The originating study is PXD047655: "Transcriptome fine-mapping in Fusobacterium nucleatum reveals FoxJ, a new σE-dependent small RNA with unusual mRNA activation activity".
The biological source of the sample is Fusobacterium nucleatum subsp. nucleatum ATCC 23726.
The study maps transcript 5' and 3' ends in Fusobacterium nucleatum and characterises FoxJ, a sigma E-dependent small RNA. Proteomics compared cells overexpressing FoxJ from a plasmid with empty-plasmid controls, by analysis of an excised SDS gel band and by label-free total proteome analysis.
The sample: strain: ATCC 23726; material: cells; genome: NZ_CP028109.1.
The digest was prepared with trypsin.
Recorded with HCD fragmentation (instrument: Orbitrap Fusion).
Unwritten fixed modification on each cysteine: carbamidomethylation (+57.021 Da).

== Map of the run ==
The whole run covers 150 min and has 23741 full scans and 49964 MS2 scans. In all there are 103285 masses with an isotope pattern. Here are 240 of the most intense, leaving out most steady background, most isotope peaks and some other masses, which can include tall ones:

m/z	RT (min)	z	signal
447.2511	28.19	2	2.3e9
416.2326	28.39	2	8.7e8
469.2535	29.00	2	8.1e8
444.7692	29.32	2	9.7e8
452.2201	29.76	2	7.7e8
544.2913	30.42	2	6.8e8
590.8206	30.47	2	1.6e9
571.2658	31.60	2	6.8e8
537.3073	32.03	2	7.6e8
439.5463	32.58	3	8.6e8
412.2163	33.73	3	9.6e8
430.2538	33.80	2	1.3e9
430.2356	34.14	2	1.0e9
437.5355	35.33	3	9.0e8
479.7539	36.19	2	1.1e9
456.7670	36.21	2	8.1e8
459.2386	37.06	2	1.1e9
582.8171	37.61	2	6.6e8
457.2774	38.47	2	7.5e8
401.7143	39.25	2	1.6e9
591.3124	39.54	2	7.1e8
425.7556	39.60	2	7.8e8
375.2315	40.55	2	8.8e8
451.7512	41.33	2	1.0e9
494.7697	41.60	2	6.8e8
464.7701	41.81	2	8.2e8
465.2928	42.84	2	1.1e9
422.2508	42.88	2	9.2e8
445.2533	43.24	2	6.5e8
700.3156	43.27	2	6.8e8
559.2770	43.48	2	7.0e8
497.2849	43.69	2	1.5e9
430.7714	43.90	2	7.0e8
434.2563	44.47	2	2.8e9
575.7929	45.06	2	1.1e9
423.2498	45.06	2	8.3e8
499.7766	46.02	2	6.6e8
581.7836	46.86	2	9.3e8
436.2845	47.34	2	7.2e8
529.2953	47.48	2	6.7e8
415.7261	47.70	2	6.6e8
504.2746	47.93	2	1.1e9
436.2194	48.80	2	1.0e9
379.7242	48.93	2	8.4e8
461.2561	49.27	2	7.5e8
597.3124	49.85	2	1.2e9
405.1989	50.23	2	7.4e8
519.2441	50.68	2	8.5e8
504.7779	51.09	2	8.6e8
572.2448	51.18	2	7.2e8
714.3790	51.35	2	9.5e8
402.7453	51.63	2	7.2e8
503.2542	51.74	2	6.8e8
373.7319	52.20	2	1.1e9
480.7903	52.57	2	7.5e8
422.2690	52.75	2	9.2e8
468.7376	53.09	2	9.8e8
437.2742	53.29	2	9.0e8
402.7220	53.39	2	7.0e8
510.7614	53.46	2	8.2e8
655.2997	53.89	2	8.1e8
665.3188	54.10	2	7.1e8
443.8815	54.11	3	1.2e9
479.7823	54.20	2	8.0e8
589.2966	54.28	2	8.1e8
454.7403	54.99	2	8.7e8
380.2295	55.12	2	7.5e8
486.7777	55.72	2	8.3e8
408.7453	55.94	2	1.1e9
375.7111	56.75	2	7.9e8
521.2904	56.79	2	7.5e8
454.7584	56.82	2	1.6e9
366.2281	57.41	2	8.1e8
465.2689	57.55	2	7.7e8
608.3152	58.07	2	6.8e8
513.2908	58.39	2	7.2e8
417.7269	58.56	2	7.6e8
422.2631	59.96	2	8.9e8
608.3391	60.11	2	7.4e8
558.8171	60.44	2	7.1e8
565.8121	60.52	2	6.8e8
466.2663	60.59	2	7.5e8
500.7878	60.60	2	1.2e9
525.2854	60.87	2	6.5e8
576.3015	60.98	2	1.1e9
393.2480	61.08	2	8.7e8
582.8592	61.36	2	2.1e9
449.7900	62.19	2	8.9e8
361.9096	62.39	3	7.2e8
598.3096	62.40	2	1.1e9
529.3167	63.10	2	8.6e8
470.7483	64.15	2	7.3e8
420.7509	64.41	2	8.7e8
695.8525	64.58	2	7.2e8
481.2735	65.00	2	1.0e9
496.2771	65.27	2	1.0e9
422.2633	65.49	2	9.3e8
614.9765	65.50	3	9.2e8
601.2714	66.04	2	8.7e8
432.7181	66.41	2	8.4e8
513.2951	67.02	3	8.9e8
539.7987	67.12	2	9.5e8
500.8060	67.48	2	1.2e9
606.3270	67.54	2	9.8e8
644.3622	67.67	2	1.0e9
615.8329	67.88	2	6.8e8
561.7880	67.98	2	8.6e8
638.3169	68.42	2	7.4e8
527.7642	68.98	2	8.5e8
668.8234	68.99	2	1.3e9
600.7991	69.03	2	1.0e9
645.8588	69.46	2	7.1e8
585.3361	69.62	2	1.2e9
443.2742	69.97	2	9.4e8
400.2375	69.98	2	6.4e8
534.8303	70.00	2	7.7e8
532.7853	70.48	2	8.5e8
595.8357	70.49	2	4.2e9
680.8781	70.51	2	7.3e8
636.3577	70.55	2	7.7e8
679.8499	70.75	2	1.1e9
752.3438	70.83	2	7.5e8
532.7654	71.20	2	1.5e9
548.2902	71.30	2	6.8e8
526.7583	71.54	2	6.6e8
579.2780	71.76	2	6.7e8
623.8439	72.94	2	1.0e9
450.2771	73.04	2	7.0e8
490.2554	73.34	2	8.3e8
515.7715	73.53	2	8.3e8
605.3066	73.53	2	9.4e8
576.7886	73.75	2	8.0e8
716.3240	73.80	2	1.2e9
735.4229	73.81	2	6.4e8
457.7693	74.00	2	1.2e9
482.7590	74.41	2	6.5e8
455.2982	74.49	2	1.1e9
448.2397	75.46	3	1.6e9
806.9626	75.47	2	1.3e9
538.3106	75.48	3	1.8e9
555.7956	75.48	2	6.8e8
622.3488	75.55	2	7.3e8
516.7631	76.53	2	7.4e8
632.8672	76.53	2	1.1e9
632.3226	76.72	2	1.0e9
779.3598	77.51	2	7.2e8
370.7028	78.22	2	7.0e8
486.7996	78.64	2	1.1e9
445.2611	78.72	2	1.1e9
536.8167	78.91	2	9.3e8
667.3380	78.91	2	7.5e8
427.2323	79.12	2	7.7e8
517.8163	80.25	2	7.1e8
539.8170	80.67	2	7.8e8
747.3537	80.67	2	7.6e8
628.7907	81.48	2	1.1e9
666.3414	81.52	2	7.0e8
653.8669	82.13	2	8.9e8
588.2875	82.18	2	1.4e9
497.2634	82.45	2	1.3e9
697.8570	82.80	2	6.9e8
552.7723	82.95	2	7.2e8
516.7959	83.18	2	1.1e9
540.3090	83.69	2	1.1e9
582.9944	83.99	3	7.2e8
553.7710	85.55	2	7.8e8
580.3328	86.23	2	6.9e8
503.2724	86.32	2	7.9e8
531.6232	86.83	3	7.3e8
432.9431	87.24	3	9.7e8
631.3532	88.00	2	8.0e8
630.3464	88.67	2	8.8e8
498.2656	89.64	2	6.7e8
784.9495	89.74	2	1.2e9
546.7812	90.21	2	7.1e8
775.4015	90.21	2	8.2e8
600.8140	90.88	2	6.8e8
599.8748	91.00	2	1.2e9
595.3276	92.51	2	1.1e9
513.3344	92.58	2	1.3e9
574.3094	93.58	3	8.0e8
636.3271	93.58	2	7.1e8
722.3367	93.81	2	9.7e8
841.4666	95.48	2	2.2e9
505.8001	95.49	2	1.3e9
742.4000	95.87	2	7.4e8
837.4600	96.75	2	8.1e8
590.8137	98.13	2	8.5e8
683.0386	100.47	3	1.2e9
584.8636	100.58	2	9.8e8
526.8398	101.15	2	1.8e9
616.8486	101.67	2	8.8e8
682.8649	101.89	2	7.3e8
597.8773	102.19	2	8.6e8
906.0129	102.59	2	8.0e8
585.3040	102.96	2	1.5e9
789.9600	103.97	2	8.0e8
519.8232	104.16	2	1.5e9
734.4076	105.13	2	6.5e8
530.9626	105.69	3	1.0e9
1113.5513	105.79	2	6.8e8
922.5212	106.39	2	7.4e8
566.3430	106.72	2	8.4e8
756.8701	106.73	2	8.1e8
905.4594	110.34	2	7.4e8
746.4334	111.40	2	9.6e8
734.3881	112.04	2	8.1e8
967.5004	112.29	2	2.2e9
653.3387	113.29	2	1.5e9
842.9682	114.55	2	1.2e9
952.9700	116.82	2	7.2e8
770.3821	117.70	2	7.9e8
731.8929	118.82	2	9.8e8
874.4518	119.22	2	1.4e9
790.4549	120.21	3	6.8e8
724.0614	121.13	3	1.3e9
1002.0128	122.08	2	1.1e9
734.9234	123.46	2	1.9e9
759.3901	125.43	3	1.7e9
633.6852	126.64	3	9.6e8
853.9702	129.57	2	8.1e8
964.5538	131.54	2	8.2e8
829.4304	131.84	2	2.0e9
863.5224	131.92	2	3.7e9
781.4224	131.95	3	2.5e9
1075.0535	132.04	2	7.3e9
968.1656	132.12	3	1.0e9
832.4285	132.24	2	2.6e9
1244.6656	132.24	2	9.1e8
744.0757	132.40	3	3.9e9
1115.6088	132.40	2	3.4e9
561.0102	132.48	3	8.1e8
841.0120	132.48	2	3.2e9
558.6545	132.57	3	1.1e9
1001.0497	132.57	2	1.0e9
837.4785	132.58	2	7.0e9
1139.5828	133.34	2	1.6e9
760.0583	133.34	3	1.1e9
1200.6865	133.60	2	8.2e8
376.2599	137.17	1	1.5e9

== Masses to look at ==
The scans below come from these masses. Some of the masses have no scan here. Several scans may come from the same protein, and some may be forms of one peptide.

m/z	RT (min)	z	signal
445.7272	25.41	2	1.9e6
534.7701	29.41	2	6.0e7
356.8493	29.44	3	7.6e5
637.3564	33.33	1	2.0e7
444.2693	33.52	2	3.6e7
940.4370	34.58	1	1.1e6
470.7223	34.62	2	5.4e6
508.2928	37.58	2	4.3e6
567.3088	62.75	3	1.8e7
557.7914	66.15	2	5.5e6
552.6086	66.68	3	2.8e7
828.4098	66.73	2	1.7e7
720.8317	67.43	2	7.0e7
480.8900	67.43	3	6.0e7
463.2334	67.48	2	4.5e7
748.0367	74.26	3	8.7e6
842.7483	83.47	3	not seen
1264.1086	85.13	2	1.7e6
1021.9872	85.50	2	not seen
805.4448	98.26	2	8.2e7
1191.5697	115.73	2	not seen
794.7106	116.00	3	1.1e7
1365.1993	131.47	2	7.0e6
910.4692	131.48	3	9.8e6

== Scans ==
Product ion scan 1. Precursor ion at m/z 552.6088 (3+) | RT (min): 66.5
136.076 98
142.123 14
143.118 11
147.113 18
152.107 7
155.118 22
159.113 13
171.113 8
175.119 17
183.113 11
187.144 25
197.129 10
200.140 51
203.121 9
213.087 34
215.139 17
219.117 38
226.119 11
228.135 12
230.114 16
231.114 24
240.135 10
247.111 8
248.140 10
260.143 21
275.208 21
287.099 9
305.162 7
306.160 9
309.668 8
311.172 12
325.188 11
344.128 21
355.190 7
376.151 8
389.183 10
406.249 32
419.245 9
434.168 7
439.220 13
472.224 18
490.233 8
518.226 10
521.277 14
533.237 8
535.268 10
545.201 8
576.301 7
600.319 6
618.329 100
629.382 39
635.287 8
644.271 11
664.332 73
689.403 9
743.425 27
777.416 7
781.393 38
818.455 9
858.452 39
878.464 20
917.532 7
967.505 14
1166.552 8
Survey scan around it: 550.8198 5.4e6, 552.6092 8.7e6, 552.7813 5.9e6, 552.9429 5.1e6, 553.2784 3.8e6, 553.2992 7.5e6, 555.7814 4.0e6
Fragment matches: y1 (147.113); y2 (275.208); y3 (406.249); y4 (521.277); y5 (618.329); y5²⁺ (309.668); y6 (781.393); y10 (1166.552); b2 (215.139); y5-H2O (600.319); b2-H2O (197.129); b3-H2O (325.188); a2 (187.144); int GDN (287.099); int PDM (344.128); int YPD (376.151); int FGDN (434.168); int PDMK (472.224); imm(Y) (136.076)
ID: LTQFGDNVYPDMKK (confidence 0.99)
From: Peptidase, S41 family (ctpA, D5RD53)
Probable second peptide in the scan: M(ox)VDNPIIMR (2+), giving y1 (175.119); b2 (247.111); y2 (306.160); y3 (419.245); y5 (629.382); y6 (743.425); y7 (858.452)

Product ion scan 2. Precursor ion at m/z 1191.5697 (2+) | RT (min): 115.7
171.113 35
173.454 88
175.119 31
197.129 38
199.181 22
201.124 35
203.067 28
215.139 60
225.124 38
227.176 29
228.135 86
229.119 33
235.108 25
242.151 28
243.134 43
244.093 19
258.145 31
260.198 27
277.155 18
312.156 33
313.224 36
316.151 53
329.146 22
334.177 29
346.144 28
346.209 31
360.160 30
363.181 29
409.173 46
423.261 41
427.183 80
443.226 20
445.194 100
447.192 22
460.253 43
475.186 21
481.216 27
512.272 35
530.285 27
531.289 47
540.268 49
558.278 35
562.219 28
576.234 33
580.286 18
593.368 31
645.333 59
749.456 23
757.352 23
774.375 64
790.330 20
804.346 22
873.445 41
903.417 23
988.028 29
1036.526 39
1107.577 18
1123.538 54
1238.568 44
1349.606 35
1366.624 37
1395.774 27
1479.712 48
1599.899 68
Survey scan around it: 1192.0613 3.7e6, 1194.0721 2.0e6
Fragment matches: y3 (346.209); y4 (460.253); y5 (531.289); y6 (645.333); y7 (774.375); y8 (873.445); y10 (1123.538); y11 (1238.568); y12 (1366.624); y13 (1479.712); b2 (243.134); b4 (445.194); b5 (558.278); b7 (804.346); b8 (903.417); y2-NH3 (258.145); y4-NH3 (443.226); y7-NH3 (757.352); y12-NH3 (1349.606); b2-H2O (225.124); b3-H2O (312.156); b4-H2O (427.183); b5-H2O (540.268); a2 (215.139); a5 (530.285); int IS (201.124); int SD (203.067); int DI (229.119); int IQ (242.151); int QD (244.093); int ISD (316.151); int MDV (346.144); int DIM (360.160); int SDIM (447.192); int DIMD (475.186)
ID: EISDIMDVIQDSYVENANAQK (confidence 0.90)
From: Peptidase, S41 family (ctpA, D5RD53)

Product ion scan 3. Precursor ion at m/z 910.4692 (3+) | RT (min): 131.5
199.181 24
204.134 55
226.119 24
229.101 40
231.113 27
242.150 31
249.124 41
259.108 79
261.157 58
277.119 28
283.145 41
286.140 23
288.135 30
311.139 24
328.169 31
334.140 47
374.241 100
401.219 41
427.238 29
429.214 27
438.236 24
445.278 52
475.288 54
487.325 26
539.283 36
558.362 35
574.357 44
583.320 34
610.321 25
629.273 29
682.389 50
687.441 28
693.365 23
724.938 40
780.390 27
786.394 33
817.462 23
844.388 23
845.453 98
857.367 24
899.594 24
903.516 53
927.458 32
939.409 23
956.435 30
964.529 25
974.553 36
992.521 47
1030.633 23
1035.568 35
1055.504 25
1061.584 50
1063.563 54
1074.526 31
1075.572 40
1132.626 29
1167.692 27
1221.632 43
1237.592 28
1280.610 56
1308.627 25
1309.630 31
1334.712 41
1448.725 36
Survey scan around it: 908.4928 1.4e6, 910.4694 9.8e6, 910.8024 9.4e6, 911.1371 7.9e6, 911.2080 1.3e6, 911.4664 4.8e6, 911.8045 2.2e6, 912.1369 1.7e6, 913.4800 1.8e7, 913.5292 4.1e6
Fragment matches: y5 (475.288); y6 (574.357); y7 (687.441); y9 (903.516); y10 (974.553); y11 (1061.584); y12 (1132.626); b2 (311.139); b5 (629.273); b7 (857.367); b8 (956.435); b9 (1055.504); b8-NH3 (939.409); a2 (283.145); int GAL (242.150); int PMV (328.169); int PMVV (427.238)
ID: YFGNFPMVVLINGGSASASEIVSGALK isolated at M+1 (confidence 0.90)

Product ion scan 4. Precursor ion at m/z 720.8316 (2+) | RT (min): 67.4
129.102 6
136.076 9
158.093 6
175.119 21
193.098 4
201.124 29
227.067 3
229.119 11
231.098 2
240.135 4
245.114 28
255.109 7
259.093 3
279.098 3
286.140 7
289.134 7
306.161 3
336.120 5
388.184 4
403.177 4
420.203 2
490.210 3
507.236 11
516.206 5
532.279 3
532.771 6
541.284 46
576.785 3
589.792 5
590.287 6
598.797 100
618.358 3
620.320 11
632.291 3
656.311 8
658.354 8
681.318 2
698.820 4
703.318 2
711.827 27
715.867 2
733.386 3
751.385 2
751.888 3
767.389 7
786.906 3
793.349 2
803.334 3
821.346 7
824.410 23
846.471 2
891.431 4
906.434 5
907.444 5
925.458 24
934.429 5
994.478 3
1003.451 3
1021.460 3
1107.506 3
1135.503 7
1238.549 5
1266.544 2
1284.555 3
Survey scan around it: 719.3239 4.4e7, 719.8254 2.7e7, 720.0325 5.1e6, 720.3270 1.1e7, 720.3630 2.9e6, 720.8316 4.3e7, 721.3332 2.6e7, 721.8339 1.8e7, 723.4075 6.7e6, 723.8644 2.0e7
Fragment matches: y1 (175.119); y2 (306.161); y3 (420.203); y4 (507.236); y5 (620.320); y6 (767.389); y7 (824.410); y8 (925.458); y9²⁺ (541.284); y10²⁺ (598.797); y11²⁺ (656.311); b4 (516.206); b7 (821.346); b8 (934.429); b9 (1021.460); b10 (1135.503); b11 (1266.544); y1-NH3 (158.093); y2-NH3 (289.134); y3-NH3 (403.177); y4-NH3 (490.210); y8-H2O (907.444); y9-H2O²⁺ (532.279); y9-NH3²⁺ (532.771); y10-H2O²⁺ (589.792); y10-NH3²⁺ (590.287); b2-H2O (227.067); b7-H2O (803.334); b9-H2O (1003.451); a7 (793.349); a8 (906.434); a10 (1107.506); a11 (1238.549); precursor-H2O²⁺ (711.827); int LS (201.124)
ID: EDDRTGFLSNMR (confidence 0.99)
From: Peptidase, S41 family (ctpA, D5RD53)

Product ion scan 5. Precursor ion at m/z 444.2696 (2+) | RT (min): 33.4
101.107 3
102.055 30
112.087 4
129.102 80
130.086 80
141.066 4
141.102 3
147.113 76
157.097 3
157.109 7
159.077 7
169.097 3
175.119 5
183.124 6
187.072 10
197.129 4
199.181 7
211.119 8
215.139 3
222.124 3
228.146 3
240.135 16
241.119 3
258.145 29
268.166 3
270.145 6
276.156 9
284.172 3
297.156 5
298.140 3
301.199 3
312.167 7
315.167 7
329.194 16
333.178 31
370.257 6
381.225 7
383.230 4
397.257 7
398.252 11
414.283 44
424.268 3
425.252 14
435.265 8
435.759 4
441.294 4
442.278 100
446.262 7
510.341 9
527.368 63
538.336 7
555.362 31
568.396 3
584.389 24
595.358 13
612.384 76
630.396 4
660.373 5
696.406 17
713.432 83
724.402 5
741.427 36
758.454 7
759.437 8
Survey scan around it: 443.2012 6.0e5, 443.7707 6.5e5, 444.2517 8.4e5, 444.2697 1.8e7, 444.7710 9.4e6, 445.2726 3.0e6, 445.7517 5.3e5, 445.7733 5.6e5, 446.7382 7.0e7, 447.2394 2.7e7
Fragment matches: y1 (147.113); y2 (276.156); y3 (333.178); y4 (446.262); b2 (228.146); b3 (329.194); b4 (442.278); b5 (555.362); b6 (612.384); b7 (741.427); y1-H2O (129.102); y1-NH3 (130.086); y2-H2O (258.145); y3-H2O (315.167); b2-NH3 (211.119); b3-NH3 (312.167); b4-H2O (424.268); b4-NH3 (425.252); b5-NH3 (538.336); b6-NH3 (595.358); b7-NH3 (724.402); a3 (301.199); a4 (414.283); a5 (527.368); a6 (584.389); a7 (713.432); precursor-H2O²⁺ (435.265); precursor-NH3²⁺ (435.759); int GE-CO (159.077); int GE (187.072); int TL-H2O (197.129); int TL (215.139); imm(K) (101.107); imm(E) (102.055); imm(R-NH3) (112.087)
ID: RATLIGEK (confidence 0.99)
From: Peptidase, S41 family (ctpA, D5RD53)

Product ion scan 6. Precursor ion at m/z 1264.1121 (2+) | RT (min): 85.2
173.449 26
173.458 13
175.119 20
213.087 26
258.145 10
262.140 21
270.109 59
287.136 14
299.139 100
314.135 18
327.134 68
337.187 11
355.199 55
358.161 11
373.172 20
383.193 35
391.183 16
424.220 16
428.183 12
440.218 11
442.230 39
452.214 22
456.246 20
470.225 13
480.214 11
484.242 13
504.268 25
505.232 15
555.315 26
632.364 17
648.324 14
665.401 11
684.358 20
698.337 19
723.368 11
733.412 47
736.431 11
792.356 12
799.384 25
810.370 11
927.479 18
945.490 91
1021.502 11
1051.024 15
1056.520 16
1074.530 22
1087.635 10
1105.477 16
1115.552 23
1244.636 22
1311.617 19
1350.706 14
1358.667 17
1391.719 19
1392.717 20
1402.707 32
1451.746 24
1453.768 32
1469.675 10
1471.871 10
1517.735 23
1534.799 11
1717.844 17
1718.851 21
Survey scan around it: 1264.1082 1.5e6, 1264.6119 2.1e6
Fragment matches: y2 (262.140); y3 (391.183); y4 (504.268); y5 (632.364); y6 (733.412); y8 (945.490); y9 (1074.530); y11 (1244.636); y13 (1402.707); y14 (1517.735); y16 (1717.844); b2 (327.134); b3 (428.183); b7 (810.370); y3-H2O (373.172); y8-H2O (927.479); y9-H2O (1056.520); b7-H2O (792.356); a2 (299.139); int PN(deam) (213.087); int GIS (258.145); int PN(deam)G (270.109); int TPN(deam) (314.135); int IED (358.161); int PN(deam)GI (383.193); int PDTK (442.230); int PN(deam)GIS (470.225); int PDTKI (555.315); int PDTKIE (684.358); y16 13C (1718.851)
ID: YYTPN(deam)GISIDGTGIEPDTKIEDK (confidence 0.90)
From: Peptidase, S41 family (ctpA, D5RD53)

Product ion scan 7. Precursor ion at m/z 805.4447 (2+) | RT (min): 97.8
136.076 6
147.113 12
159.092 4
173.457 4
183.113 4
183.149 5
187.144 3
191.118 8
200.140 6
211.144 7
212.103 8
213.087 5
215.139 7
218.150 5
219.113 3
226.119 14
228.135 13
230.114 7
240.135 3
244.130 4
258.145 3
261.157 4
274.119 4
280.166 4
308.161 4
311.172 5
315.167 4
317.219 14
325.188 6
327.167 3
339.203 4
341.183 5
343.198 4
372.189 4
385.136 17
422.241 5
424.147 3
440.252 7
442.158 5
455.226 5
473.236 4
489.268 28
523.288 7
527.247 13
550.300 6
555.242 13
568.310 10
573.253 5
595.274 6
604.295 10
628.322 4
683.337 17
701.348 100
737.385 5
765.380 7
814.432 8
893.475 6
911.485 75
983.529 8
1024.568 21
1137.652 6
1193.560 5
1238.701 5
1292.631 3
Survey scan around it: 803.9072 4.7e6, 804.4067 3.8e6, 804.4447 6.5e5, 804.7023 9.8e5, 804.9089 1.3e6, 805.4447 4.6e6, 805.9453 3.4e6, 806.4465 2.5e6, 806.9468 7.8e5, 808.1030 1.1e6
Fragment matches: y1 (147.113); y3 (317.219); y5 (489.268); y6 (604.295); y7 (701.348); y8 (814.432); y9 (911.485); y10 (1024.568); y11 (1137.652); y12 (1238.701); b3 (244.130); b4 (372.189); b5 (473.236); y7-H2O (683.337); y9-H2O (893.475); b3-H2O (226.119); b5-H2O (455.226); b6-H2O (568.310); int LP-CO (183.149); int TL-CO (187.144); int VQ-CO (200.140); int LP (211.144); int QT-H2O (212.103); int PD (213.087); int TL (215.139); int VQ (228.135); int QT (230.114); int SVQ (315.167); int QTL-H2O (325.188); int QTL (343.198); int PDGD (385.136); int PDGDG (442.158); int PDGDGI (555.242); int PLPDGD (595.274)
ID: GSVQTLLPLPDGDGIK (confidence 0.99)
From: Peptidase, S41 family (ctpA, D5RD53)

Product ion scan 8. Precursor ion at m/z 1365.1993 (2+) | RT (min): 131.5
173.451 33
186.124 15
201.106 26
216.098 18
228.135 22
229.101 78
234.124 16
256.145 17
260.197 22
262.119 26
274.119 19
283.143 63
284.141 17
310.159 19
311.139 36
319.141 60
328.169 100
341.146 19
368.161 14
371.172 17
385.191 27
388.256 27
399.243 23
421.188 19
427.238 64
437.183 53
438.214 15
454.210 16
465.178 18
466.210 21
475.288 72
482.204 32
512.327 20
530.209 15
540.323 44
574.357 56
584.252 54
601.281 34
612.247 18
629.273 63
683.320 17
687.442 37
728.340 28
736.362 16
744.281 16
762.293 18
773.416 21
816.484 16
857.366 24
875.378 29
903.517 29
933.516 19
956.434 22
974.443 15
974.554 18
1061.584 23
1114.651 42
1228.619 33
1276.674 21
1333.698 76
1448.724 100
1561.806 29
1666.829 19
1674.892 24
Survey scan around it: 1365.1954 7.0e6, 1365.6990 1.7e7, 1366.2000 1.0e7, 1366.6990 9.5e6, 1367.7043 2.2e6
Fragment matches: y2 (260.197); y4 (388.256); y5 (475.288); y6 (574.357); y7 (687.442); y8 (816.484); y9 (903.517); y10 (974.554); y11 (1061.584); y14 (1276.674); y15 (1333.698); b2 (311.139); b3 (368.161); b4 (482.204); b5 (629.273); b7 (857.366); b8 (956.434); b4-NH3 (465.178); b5-NH3 (612.247); a2 (283.143); a4 (454.210); a5 (601.281); int GSA (216.098); int FGN (319.141); int PMV (328.169); int PMVV (427.238); int FGNF (466.210); int PMVVL (540.323)
ID: YFGNFPMVVLINGGSASASEIVSGALK isolated at M+1 (confidence 0.90)

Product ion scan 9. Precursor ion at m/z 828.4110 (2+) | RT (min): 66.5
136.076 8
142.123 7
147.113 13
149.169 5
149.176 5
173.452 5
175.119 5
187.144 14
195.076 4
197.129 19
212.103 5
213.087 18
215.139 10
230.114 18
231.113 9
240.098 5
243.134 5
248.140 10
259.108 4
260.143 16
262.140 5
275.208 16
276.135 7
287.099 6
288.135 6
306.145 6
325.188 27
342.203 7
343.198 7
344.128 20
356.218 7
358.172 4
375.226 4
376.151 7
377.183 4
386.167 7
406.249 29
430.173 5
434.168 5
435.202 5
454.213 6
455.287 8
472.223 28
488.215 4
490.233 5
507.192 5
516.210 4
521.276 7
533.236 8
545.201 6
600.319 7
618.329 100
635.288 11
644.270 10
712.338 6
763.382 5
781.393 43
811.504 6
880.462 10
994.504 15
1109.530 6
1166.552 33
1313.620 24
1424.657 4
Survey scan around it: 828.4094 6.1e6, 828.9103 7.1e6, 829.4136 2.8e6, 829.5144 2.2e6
Same neutral mass as scan 1, in a different charge state and at about the same time. The peaks in common include scan 1's b2, y1, y2, y3, y4, y5, y6 and y10.
Fragment matches: y1 (147.113); y2 (275.208); y3 (406.249); y4 (521.276); y5 (618.329); y6 (781.393); y7 (880.462); y8 (994.504); y9 (1109.530); y10 (1166.552); y11 (1313.620); b2 (215.139); b3 (343.198); y5-H2O (600.319); y6-H2O (763.382); y12-NH3 (1424.657); y12-H2O²⁺ (712.338); b2-H2O (197.129); b3-H2O (325.188); a2 (187.144); int TQ-H2O (212.103); int PD (213.087); int TQ (230.114); int QF-CO (248.140); int MK (260.143); int QF (276.135); int GDN (287.099); int PDM (344.128); int YPD (376.151); int TQF (377.183); int GDNV (386.167); int FGDN (434.168); int PDMK (472.223); int YPDM (507.192); imm(Y) (136.076)
ID: LTQFGDNVYPDMKK (confidence 0.99)
From: Peptidase, S41 family (ctpA, D5RD53)

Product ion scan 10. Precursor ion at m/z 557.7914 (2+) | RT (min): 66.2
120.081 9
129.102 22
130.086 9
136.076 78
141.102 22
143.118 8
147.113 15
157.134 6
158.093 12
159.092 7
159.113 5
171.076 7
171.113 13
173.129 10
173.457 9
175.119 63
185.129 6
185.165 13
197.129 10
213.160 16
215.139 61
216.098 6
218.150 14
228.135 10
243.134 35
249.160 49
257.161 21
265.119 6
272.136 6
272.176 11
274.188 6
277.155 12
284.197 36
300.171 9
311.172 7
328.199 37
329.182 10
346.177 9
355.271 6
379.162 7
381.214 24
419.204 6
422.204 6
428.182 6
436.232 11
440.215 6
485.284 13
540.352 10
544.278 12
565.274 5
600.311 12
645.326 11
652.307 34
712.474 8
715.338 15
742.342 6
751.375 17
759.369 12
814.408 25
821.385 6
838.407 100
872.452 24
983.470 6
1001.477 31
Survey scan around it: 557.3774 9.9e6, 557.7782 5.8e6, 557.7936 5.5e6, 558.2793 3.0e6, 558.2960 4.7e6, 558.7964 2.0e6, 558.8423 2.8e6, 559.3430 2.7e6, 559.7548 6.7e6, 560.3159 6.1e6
Fragment matches: y1 (147.113); y2 (218.150); y3 (381.214); y4 (544.278); y5 (645.326); y6 (759.369); y7 (872.452); b2 (243.134); y1-H2O (129.102); y1-NH3 (130.086); y6-NH3 (742.342); a2 (215.139); int LNT-H2O (311.172); int LNT (329.182); int NTY (379.162); int TYY (428.182); imm(Y) (136.076)
ID: IELNTYYAK (confidence 0.99)
From: Uncharacterized protein (HMPREF0397_0411, D5RB26)

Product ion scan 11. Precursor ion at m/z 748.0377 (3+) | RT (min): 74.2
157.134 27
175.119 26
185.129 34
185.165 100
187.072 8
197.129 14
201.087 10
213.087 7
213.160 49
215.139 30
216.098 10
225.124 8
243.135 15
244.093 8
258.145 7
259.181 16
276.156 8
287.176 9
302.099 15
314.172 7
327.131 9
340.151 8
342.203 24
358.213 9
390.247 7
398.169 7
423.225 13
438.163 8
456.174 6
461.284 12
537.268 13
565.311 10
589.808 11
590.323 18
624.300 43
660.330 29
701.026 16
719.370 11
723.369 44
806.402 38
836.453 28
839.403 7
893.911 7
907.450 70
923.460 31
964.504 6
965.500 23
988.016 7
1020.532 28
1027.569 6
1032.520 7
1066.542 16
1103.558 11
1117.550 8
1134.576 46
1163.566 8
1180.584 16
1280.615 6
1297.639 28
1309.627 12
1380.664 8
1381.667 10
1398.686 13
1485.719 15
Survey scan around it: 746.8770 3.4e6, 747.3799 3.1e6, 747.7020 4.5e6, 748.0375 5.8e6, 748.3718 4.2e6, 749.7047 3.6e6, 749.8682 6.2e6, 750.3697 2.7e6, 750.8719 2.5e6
Fragment matches: y1 (175.119); y3 (390.247); y4 (461.284); y5 (590.323); y6 (719.370); y7 (806.402); y8 (907.450); y9 (1020.532); y10 (1134.576); y11 (1297.639); y12 (1398.686); y13 (1485.719); y16²⁺ (893.911); b2 (213.160); b3 (342.203); y10-NH3 (1117.550); y11-NH3 (1280.615); y12-NH3 (1381.667); a2 (185.165); int GE (187.072); int LT-H2O (197.129); int EA (201.087); int LT (215.139); int IE-H2O (225.124); int IE (243.135); int DGE (302.099)
ID: VIEIDGESTYNLTSEEASKR isolated at M+1 (confidence 0.95)
From: Peptidase, S41 family (ctpA, D5RD53)

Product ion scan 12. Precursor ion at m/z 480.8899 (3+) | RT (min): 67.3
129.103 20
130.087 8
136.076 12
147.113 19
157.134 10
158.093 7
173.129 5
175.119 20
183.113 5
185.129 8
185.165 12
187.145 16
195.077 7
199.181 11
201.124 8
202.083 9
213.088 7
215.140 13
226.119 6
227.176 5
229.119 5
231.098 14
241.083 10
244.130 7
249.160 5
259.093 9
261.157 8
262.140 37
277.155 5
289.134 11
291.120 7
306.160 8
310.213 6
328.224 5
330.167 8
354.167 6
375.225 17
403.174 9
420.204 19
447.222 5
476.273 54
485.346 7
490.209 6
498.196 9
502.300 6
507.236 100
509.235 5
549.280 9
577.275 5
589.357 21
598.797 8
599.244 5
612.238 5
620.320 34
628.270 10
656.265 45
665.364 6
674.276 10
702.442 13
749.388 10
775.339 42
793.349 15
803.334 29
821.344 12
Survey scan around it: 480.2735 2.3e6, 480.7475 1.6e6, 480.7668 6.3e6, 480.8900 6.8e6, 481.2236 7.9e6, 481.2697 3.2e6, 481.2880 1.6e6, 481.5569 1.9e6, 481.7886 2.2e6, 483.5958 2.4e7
Same neutral mass as scan 4, at another charge and at about the same time. Recurring here: scan 4's b7, y1, y2, y3, y4, y5 and y10²⁺.
Fragment matches: y1 (175.119); y2 (306.160); y3 (420.204); y4 (507.236); y5 (620.320); y10²⁺ (598.797); b6 (674.276); b7 (821.344); y1-NH3 (158.093); y2-NH3 (289.134); y3-NH3 (403.174); y4-NH3 (490.209); b4-H2O (498.196); b5-H2O (599.244); b6-H2O (656.265); b7-H2O (803.334); a7 (793.349)
ID: EDDRTGFLSNMR (confidence 0.99)
From: Peptidase, S41 family (ctpA, D5RD53)

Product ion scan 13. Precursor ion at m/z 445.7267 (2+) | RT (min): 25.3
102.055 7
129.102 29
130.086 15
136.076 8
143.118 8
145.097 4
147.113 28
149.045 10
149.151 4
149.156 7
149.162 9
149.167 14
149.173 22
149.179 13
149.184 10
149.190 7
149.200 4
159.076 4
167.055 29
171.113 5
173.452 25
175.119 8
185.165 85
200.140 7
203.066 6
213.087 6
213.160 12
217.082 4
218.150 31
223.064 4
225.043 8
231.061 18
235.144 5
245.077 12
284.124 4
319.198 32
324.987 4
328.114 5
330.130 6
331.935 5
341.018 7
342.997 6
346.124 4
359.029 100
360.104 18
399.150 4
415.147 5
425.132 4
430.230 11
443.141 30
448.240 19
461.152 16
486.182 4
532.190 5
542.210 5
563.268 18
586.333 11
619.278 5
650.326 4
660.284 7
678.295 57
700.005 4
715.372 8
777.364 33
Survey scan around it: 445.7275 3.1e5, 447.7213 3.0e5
Fragment matches: y1 (147.113); y2 (218.150); y3 (319.198); y4 (448.240); y5 (563.268); y6 (678.295); y7 (777.364); b2 (213.160); y1-H2O (129.102); y1-NH3 (130.086); y2-H2O (200.140); y4-H2O (430.230); y6-H2O (660.284); a2 (185.165); int DET-H2O (328.114); int VDD (330.130); int DET (346.124); int DDE (360.104); int DDET (461.152); imm(E) (102.055)
ID: IVDDETAK (confidence 0.99)
From: Uncharacterized protein (HMPREF0397_0411, D5RB26)

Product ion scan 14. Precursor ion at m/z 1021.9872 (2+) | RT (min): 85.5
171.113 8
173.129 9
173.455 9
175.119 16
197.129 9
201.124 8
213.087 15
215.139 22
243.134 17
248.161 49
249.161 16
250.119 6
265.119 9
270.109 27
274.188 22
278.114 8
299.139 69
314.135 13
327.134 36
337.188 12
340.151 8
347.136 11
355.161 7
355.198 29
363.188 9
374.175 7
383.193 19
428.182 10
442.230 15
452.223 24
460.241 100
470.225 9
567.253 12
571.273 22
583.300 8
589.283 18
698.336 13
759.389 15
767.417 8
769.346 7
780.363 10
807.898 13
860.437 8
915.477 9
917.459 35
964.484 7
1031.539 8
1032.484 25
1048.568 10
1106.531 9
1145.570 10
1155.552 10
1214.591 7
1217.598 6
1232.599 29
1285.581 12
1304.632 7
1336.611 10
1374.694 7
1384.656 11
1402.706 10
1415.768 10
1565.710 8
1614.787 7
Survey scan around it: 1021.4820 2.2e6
Fragment matches: y2 (248.161); y3 (363.188); y4 (460.241); y5 (589.283); y7 (759.389); y8 (860.437); y9 (917.459); y10 (1032.484); y11 (1145.570); y12 (1232.599); y14 (1402.706); y16 (1614.787); y16²⁺ (807.898); b2 (327.134); b3 (428.182); y4-H2O (442.230); y5-H2O (571.273); y12-H2O (1214.591); b15-NH3 (1565.710); a2 (299.139); int GI (171.113); int IS-CO (173.129); int IS (201.124); int PN(deam) (213.087); int IE-CO (215.139); int IE (243.134); int YT (265.119); int PN(deam)G (270.109); int TPN(deam) (314.135); int PN(deam)GI (383.193); int PN(deam)GIS (470.225)
ID: YYTPN(deam)GISIDGTGIEPDTK isolated at M+1 (confidence 0.90)
From: Peptidase, S41 family (ctpA, D5RD53)

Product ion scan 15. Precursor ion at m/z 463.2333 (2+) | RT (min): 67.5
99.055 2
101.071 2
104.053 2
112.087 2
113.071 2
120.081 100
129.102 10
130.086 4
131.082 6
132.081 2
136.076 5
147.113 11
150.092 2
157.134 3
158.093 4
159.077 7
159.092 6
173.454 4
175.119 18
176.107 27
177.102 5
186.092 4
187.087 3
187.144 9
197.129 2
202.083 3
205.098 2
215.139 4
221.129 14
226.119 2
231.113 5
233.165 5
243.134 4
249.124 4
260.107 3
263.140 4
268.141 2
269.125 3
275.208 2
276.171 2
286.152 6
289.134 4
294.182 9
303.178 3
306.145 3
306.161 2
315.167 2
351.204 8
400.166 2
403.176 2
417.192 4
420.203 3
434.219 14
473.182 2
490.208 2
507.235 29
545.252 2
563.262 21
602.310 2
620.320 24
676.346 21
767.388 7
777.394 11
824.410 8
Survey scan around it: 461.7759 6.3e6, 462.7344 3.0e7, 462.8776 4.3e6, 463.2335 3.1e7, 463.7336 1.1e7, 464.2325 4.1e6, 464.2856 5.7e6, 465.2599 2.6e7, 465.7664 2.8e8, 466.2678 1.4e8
Relative to scan 12, this peptide measures about 515.20 Da lighter. Recurring here: scan 12's y1, y2, y3, y4 and y5. Shifted by that mass: that scan's b6 to 159.077 (b2 here), b7 to 306.145 (b3 here).
Fragment matches: y1 (175.119); y2 (306.161); y3 (420.203); y4 (507.235); y5 (620.320); y6 (767.388); y7 (824.410); b2 (159.077); b3 (306.145); y1-NH3 (158.093); y2-NH3 (289.134); y3-NH3 (403.176); y4-NH3 (490.208); y5-H2O (602.310); a2 (131.082); int GF-CO (177.102); int SN (202.083); int GF (205.098); int LSN (315.167); imm(M) (104.053); imm(R-NH3) (112.087); imm(F) (120.081)
ID: TGFLSNMR (confidence 0.99)
From: Peptidase, S41 family (ctpA, D5RD53)
Probable second peptide in the scan: FTIEMQR (2+), giving b2 (249.124); y2 (303.178); y3 (434.219); y4 (563.262); y5 (676.346); y6 (777.394)

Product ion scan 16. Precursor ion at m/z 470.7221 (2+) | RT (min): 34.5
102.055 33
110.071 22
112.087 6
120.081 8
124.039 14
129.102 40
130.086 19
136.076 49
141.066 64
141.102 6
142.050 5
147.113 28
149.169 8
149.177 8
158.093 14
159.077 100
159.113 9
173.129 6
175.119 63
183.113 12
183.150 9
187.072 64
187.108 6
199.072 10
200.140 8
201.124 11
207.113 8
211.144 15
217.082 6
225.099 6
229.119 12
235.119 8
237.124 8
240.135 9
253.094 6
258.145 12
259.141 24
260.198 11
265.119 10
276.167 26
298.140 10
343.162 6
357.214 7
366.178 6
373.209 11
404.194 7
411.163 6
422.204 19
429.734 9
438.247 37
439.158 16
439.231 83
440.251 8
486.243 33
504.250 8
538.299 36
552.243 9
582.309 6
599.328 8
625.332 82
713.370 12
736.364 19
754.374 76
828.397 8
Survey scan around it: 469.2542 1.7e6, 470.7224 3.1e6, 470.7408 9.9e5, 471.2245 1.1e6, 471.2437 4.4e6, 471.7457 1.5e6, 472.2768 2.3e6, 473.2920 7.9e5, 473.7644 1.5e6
Fragment matches: y1 (175.119); y2 (276.167); y3 (439.231); y4 (538.299); y5 (625.332); y6 (754.374); b2 (187.072); y1-NH3 (158.093); y2-NH3 (259.141); y3-NH3 (422.204); y6-H2O (736.364); a2 (159.077); int SV-CO (159.113); int SV (187.108); int ES-H2O (199.072); int ES (217.082); int YT-CO (237.124); int YT (265.119); imm(E) (102.055); imm(R-NH3) (112.087); imm(Y) (136.076)
ID: GEESVYTR (confidence 0.99)
From: Peptidase, S41 family (ctpA, D5RD53)

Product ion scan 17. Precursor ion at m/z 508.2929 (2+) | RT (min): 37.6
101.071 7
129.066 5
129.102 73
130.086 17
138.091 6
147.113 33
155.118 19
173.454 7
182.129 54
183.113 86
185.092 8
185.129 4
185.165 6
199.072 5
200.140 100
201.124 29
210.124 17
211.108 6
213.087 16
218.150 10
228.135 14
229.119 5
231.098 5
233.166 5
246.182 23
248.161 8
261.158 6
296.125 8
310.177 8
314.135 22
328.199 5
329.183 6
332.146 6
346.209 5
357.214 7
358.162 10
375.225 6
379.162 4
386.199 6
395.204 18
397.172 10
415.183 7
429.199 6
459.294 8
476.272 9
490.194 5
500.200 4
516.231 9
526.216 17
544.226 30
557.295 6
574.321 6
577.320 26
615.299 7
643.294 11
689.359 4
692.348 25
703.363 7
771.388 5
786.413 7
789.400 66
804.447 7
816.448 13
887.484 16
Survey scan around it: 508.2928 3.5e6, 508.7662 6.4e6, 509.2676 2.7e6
Fragment matches: y1 (147.113); y2 (218.150); y3 (346.209); y4 (459.294); y5 (574.321); y6 (703.363); y7 (816.448); y8 (887.484); b2 (200.140); b5 (557.295); y1-H2O (129.102); y1-NH3 (130.086); y2-NH3 (201.124); y3-H2O (328.199); y3-NH3 (329.183); b2-H2O (182.129); b2-NH3 (183.113); int LED (358.162); int ALED (429.199); imm(Q) (101.071)
ID: KALEDLQAK (confidence 0.99)
From: Peptidase, S41 family (ctpA, D5RD53)
Probable second peptide in the scan: QVPDTTEVK (2+), giving b2 (228.135); y2 (246.182); y3 (375.225); y4 (476.272); y5 (577.320); y6 (692.348); y7 (789.400)

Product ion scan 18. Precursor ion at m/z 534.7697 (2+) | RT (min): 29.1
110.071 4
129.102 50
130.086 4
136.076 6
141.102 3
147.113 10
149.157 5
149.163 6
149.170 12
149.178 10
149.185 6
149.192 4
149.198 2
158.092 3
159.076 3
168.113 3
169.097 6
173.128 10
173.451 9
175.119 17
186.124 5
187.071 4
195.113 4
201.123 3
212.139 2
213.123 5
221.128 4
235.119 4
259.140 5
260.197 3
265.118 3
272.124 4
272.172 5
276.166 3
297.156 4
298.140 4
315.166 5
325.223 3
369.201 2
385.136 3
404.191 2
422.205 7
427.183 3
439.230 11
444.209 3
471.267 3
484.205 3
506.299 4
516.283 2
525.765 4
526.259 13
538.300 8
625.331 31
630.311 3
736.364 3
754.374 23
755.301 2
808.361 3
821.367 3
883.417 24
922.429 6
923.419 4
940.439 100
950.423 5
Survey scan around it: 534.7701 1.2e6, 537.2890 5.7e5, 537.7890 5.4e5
Relative to scan 16, the neutral mass is about 128.10 Da heavier. Recurring here: scan 16's y1, y2, y3, y4, y5 and y6. Shifted by that mass: scan 16's b2 to 315.166 (b3 here).
Fragment matches: y1 (175.119); y2 (276.166); y3 (439.230); y4 (538.300); y5 (625.331); y6 (754.374); y7 (883.417); y8 (940.439); b2 (186.124); b3 (315.166); b4 (444.209); b6 (630.311); y1-NH3 (158.092); y2-NH3 (259.140); y3-NH3 (422.205); y6-H2O (736.364); y8-H2O (922.429); y8-NH3 (923.419); b2-H2O (168.113); b2-NH3 (169.097); b3-H2O (297.156); b3-NH3 (298.140); b4-NH3 (427.183); precursor-H2O²⁺ (525.765); precursor-NH3²⁺ (526.259); int GE-CO (159.076); int GE (187.071); int YT (265.118); imm(Y) (136.076)
ID: KGEESVYTR (confidence 0.99)
From: Peptidase, S41 family (ctpA, D5RD53)

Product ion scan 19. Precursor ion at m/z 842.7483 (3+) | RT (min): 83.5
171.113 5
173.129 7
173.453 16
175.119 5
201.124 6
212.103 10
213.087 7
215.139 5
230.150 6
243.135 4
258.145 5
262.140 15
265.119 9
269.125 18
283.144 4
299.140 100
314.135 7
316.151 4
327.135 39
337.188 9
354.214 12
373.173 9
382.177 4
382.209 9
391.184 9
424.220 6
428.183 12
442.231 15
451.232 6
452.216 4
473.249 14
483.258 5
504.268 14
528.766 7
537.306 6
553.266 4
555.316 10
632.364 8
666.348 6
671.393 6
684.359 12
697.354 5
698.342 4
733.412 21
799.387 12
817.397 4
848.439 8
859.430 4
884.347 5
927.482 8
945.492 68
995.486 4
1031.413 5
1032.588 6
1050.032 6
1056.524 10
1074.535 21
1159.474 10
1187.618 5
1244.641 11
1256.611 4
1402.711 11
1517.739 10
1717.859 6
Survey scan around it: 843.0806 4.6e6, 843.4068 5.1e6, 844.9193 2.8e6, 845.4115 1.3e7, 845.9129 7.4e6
Against scan 6, the neutral mass is about 0.99 Da lighter. The peaks in common include scan 6's y5, y6, y8, y9, y11, y13, y14 and y16.
Fragment matches: y2 (262.140); y3 (391.184); y4 (504.268); y5 (632.364); y6 (733.412); y7 (848.439); y8 (945.492); y8²⁺ (473.249); y9 (1074.535); y10 (1187.618); y11 (1244.641); y13 (1402.711); y14 (1517.739); y16 (1717.859); y16²⁺ (859.430); y20²⁺ (1050.032); b2 (327.135); b3 (428.183); y3-H2O (373.173); y8-H2O (927.482); y9-H2O (1056.524); y9-H2O²⁺ (528.766); a2 (299.140); int GI (171.113); int IS-CO (173.129); int IS (201.124); int PN (212.103); int PD (213.087); int IE-CO (215.139); int TK (230.150); int IE (243.135); int GIS (258.145); int YT (265.119); int PNG (269.125); int PDT (314.135); int SID (316.151); int PNGI (382.209); int PDTK (442.231); int PDTKI (555.316); int PDTKIE (684.359)
ID: YYTPNGISIDGTGIEPDTKIEDK (confidence 0.99)
From: Peptidase, S41 family (ctpA, D5RD53)

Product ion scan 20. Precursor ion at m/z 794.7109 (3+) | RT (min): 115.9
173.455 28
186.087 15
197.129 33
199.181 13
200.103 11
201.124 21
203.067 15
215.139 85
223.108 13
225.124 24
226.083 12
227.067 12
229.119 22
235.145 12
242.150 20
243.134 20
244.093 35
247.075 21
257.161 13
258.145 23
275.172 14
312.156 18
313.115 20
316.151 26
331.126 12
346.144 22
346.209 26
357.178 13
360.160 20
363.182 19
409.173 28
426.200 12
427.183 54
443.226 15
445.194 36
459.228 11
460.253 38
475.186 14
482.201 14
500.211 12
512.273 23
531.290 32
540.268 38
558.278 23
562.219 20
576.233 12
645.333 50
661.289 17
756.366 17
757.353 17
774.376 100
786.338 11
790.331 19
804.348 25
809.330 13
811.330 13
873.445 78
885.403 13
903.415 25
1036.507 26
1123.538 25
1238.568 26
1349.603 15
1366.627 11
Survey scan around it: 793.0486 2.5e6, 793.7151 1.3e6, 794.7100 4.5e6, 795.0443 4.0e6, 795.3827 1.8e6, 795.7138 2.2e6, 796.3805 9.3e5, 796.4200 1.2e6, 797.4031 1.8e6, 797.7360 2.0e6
Same neutral mass as scan 2, at another charge and at about the same time. The peaks in common include scan 2's y4, y5, y6, y7, y8, y10, y11 and y12.
Fragment matches: y2 (275.172); y3 (346.209); y4 (460.253); y5 (531.290); y6 (645.333); y7 (774.376); y8 (873.445); y9 (1036.507); y10 (1123.538); y11 (1238.568); y12 (1366.627); b2 (243.134); b4 (445.194); b5 (558.278); b7 (804.348); b8 (903.415); y2-H2O (257.161); y2-NH3 (258.145); y4-NH3 (443.226); y7-H2O (756.366); y7-NH3 (757.353); y12-NH3 (1349.603); b2-H2O (225.124); b3-H2O (312.156); b4-H2O (427.183); b5-H2O (540.268); b7-H2O (786.338); b8-H2O (885.403); a2 (215.139); int NA (186.087); int AQ (200.103); int IS (201.124); int SD (203.067); int DI (229.119); int IQ (242.150); int QD (244.093); int MD (247.075); int QDS-H2O (313.115); int ISD (316.151); int QDS (331.126); int MDV (346.144); int IQD (357.178); int DIM (360.160); int IMDV (459.228); int DIMD (475.186)
ID: EISDIMDVIQDSYVENANAQK (confidence 0.99)
From: Peptidase, S41 family (ctpA, D5RD53)

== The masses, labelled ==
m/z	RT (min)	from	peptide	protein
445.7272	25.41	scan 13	IVDDETAK	Uncharacterized protein (D5RB26)
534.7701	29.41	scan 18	KGEESVYTR	ctpA
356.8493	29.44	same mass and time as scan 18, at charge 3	KGEESVYTR	ctpA
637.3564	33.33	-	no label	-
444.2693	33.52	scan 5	RATLIGEK	ctpA
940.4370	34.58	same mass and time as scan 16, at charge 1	GEESVYTR	ctpA
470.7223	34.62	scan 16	GEESVYTR	ctpA
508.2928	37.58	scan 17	KALEDLQAK	ctpA
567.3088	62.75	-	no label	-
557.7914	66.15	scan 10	IELNTYYAK	Uncharacterized protein (D5RB26)
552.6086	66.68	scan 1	LTQFGDNVYPDMKK	ctpA
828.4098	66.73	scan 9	LTQFGDNVYPDMKK	ctpA
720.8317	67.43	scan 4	EDDRTGFLSNMR	ctpA
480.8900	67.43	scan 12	EDDRTGFLSNMR	ctpA
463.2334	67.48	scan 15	TGFLSNMR	ctpA
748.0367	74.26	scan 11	VIEIDGESTYNLTSEEASKR isolated at M+1	ctpA
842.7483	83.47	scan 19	YYTPNGISIDGTGIEPDTKIEDK	ctpA
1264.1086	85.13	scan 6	YYTPN(deam)GISIDGTGIEPDTKIEDK	ctpA
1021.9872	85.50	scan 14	YYTPN(deam)GISIDGTGIEPDTK isolated at M+1	ctpA
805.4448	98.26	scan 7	GSVQTLLPLPDGDGIK	ctpA
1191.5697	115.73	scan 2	EISDIMDVIQDSYVENANAQK	ctpA
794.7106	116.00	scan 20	EISDIMDVIQDSYVENANAQK	ctpA
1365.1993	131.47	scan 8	YFGNFPMVVLINGGSASASEIVSGALK isolated at M+1	-
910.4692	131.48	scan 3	YFGNFPMVVLINGGSASASEIVSGALK isolated at M+1	-

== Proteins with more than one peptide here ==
- Scans 1, 2, 4, 5, 6, 7, 9, 11, 12, 14, 15, 16, 17, 18, 19 and 20: 12 peptides of Peptidase, S41 family (ctpA, D5RD53). These scans cover residues 23-34, 38-58, 152-171, 221-242, 282-290, 324-331, 336-351 and 357-379 of its 439 residues.
- Scans 10 and 13: 2 peptides of Uncharacterized protein (HMPREF0397_0411, D5RB26). These scans cover residues 32-40 and 55-62 of its 75 residues.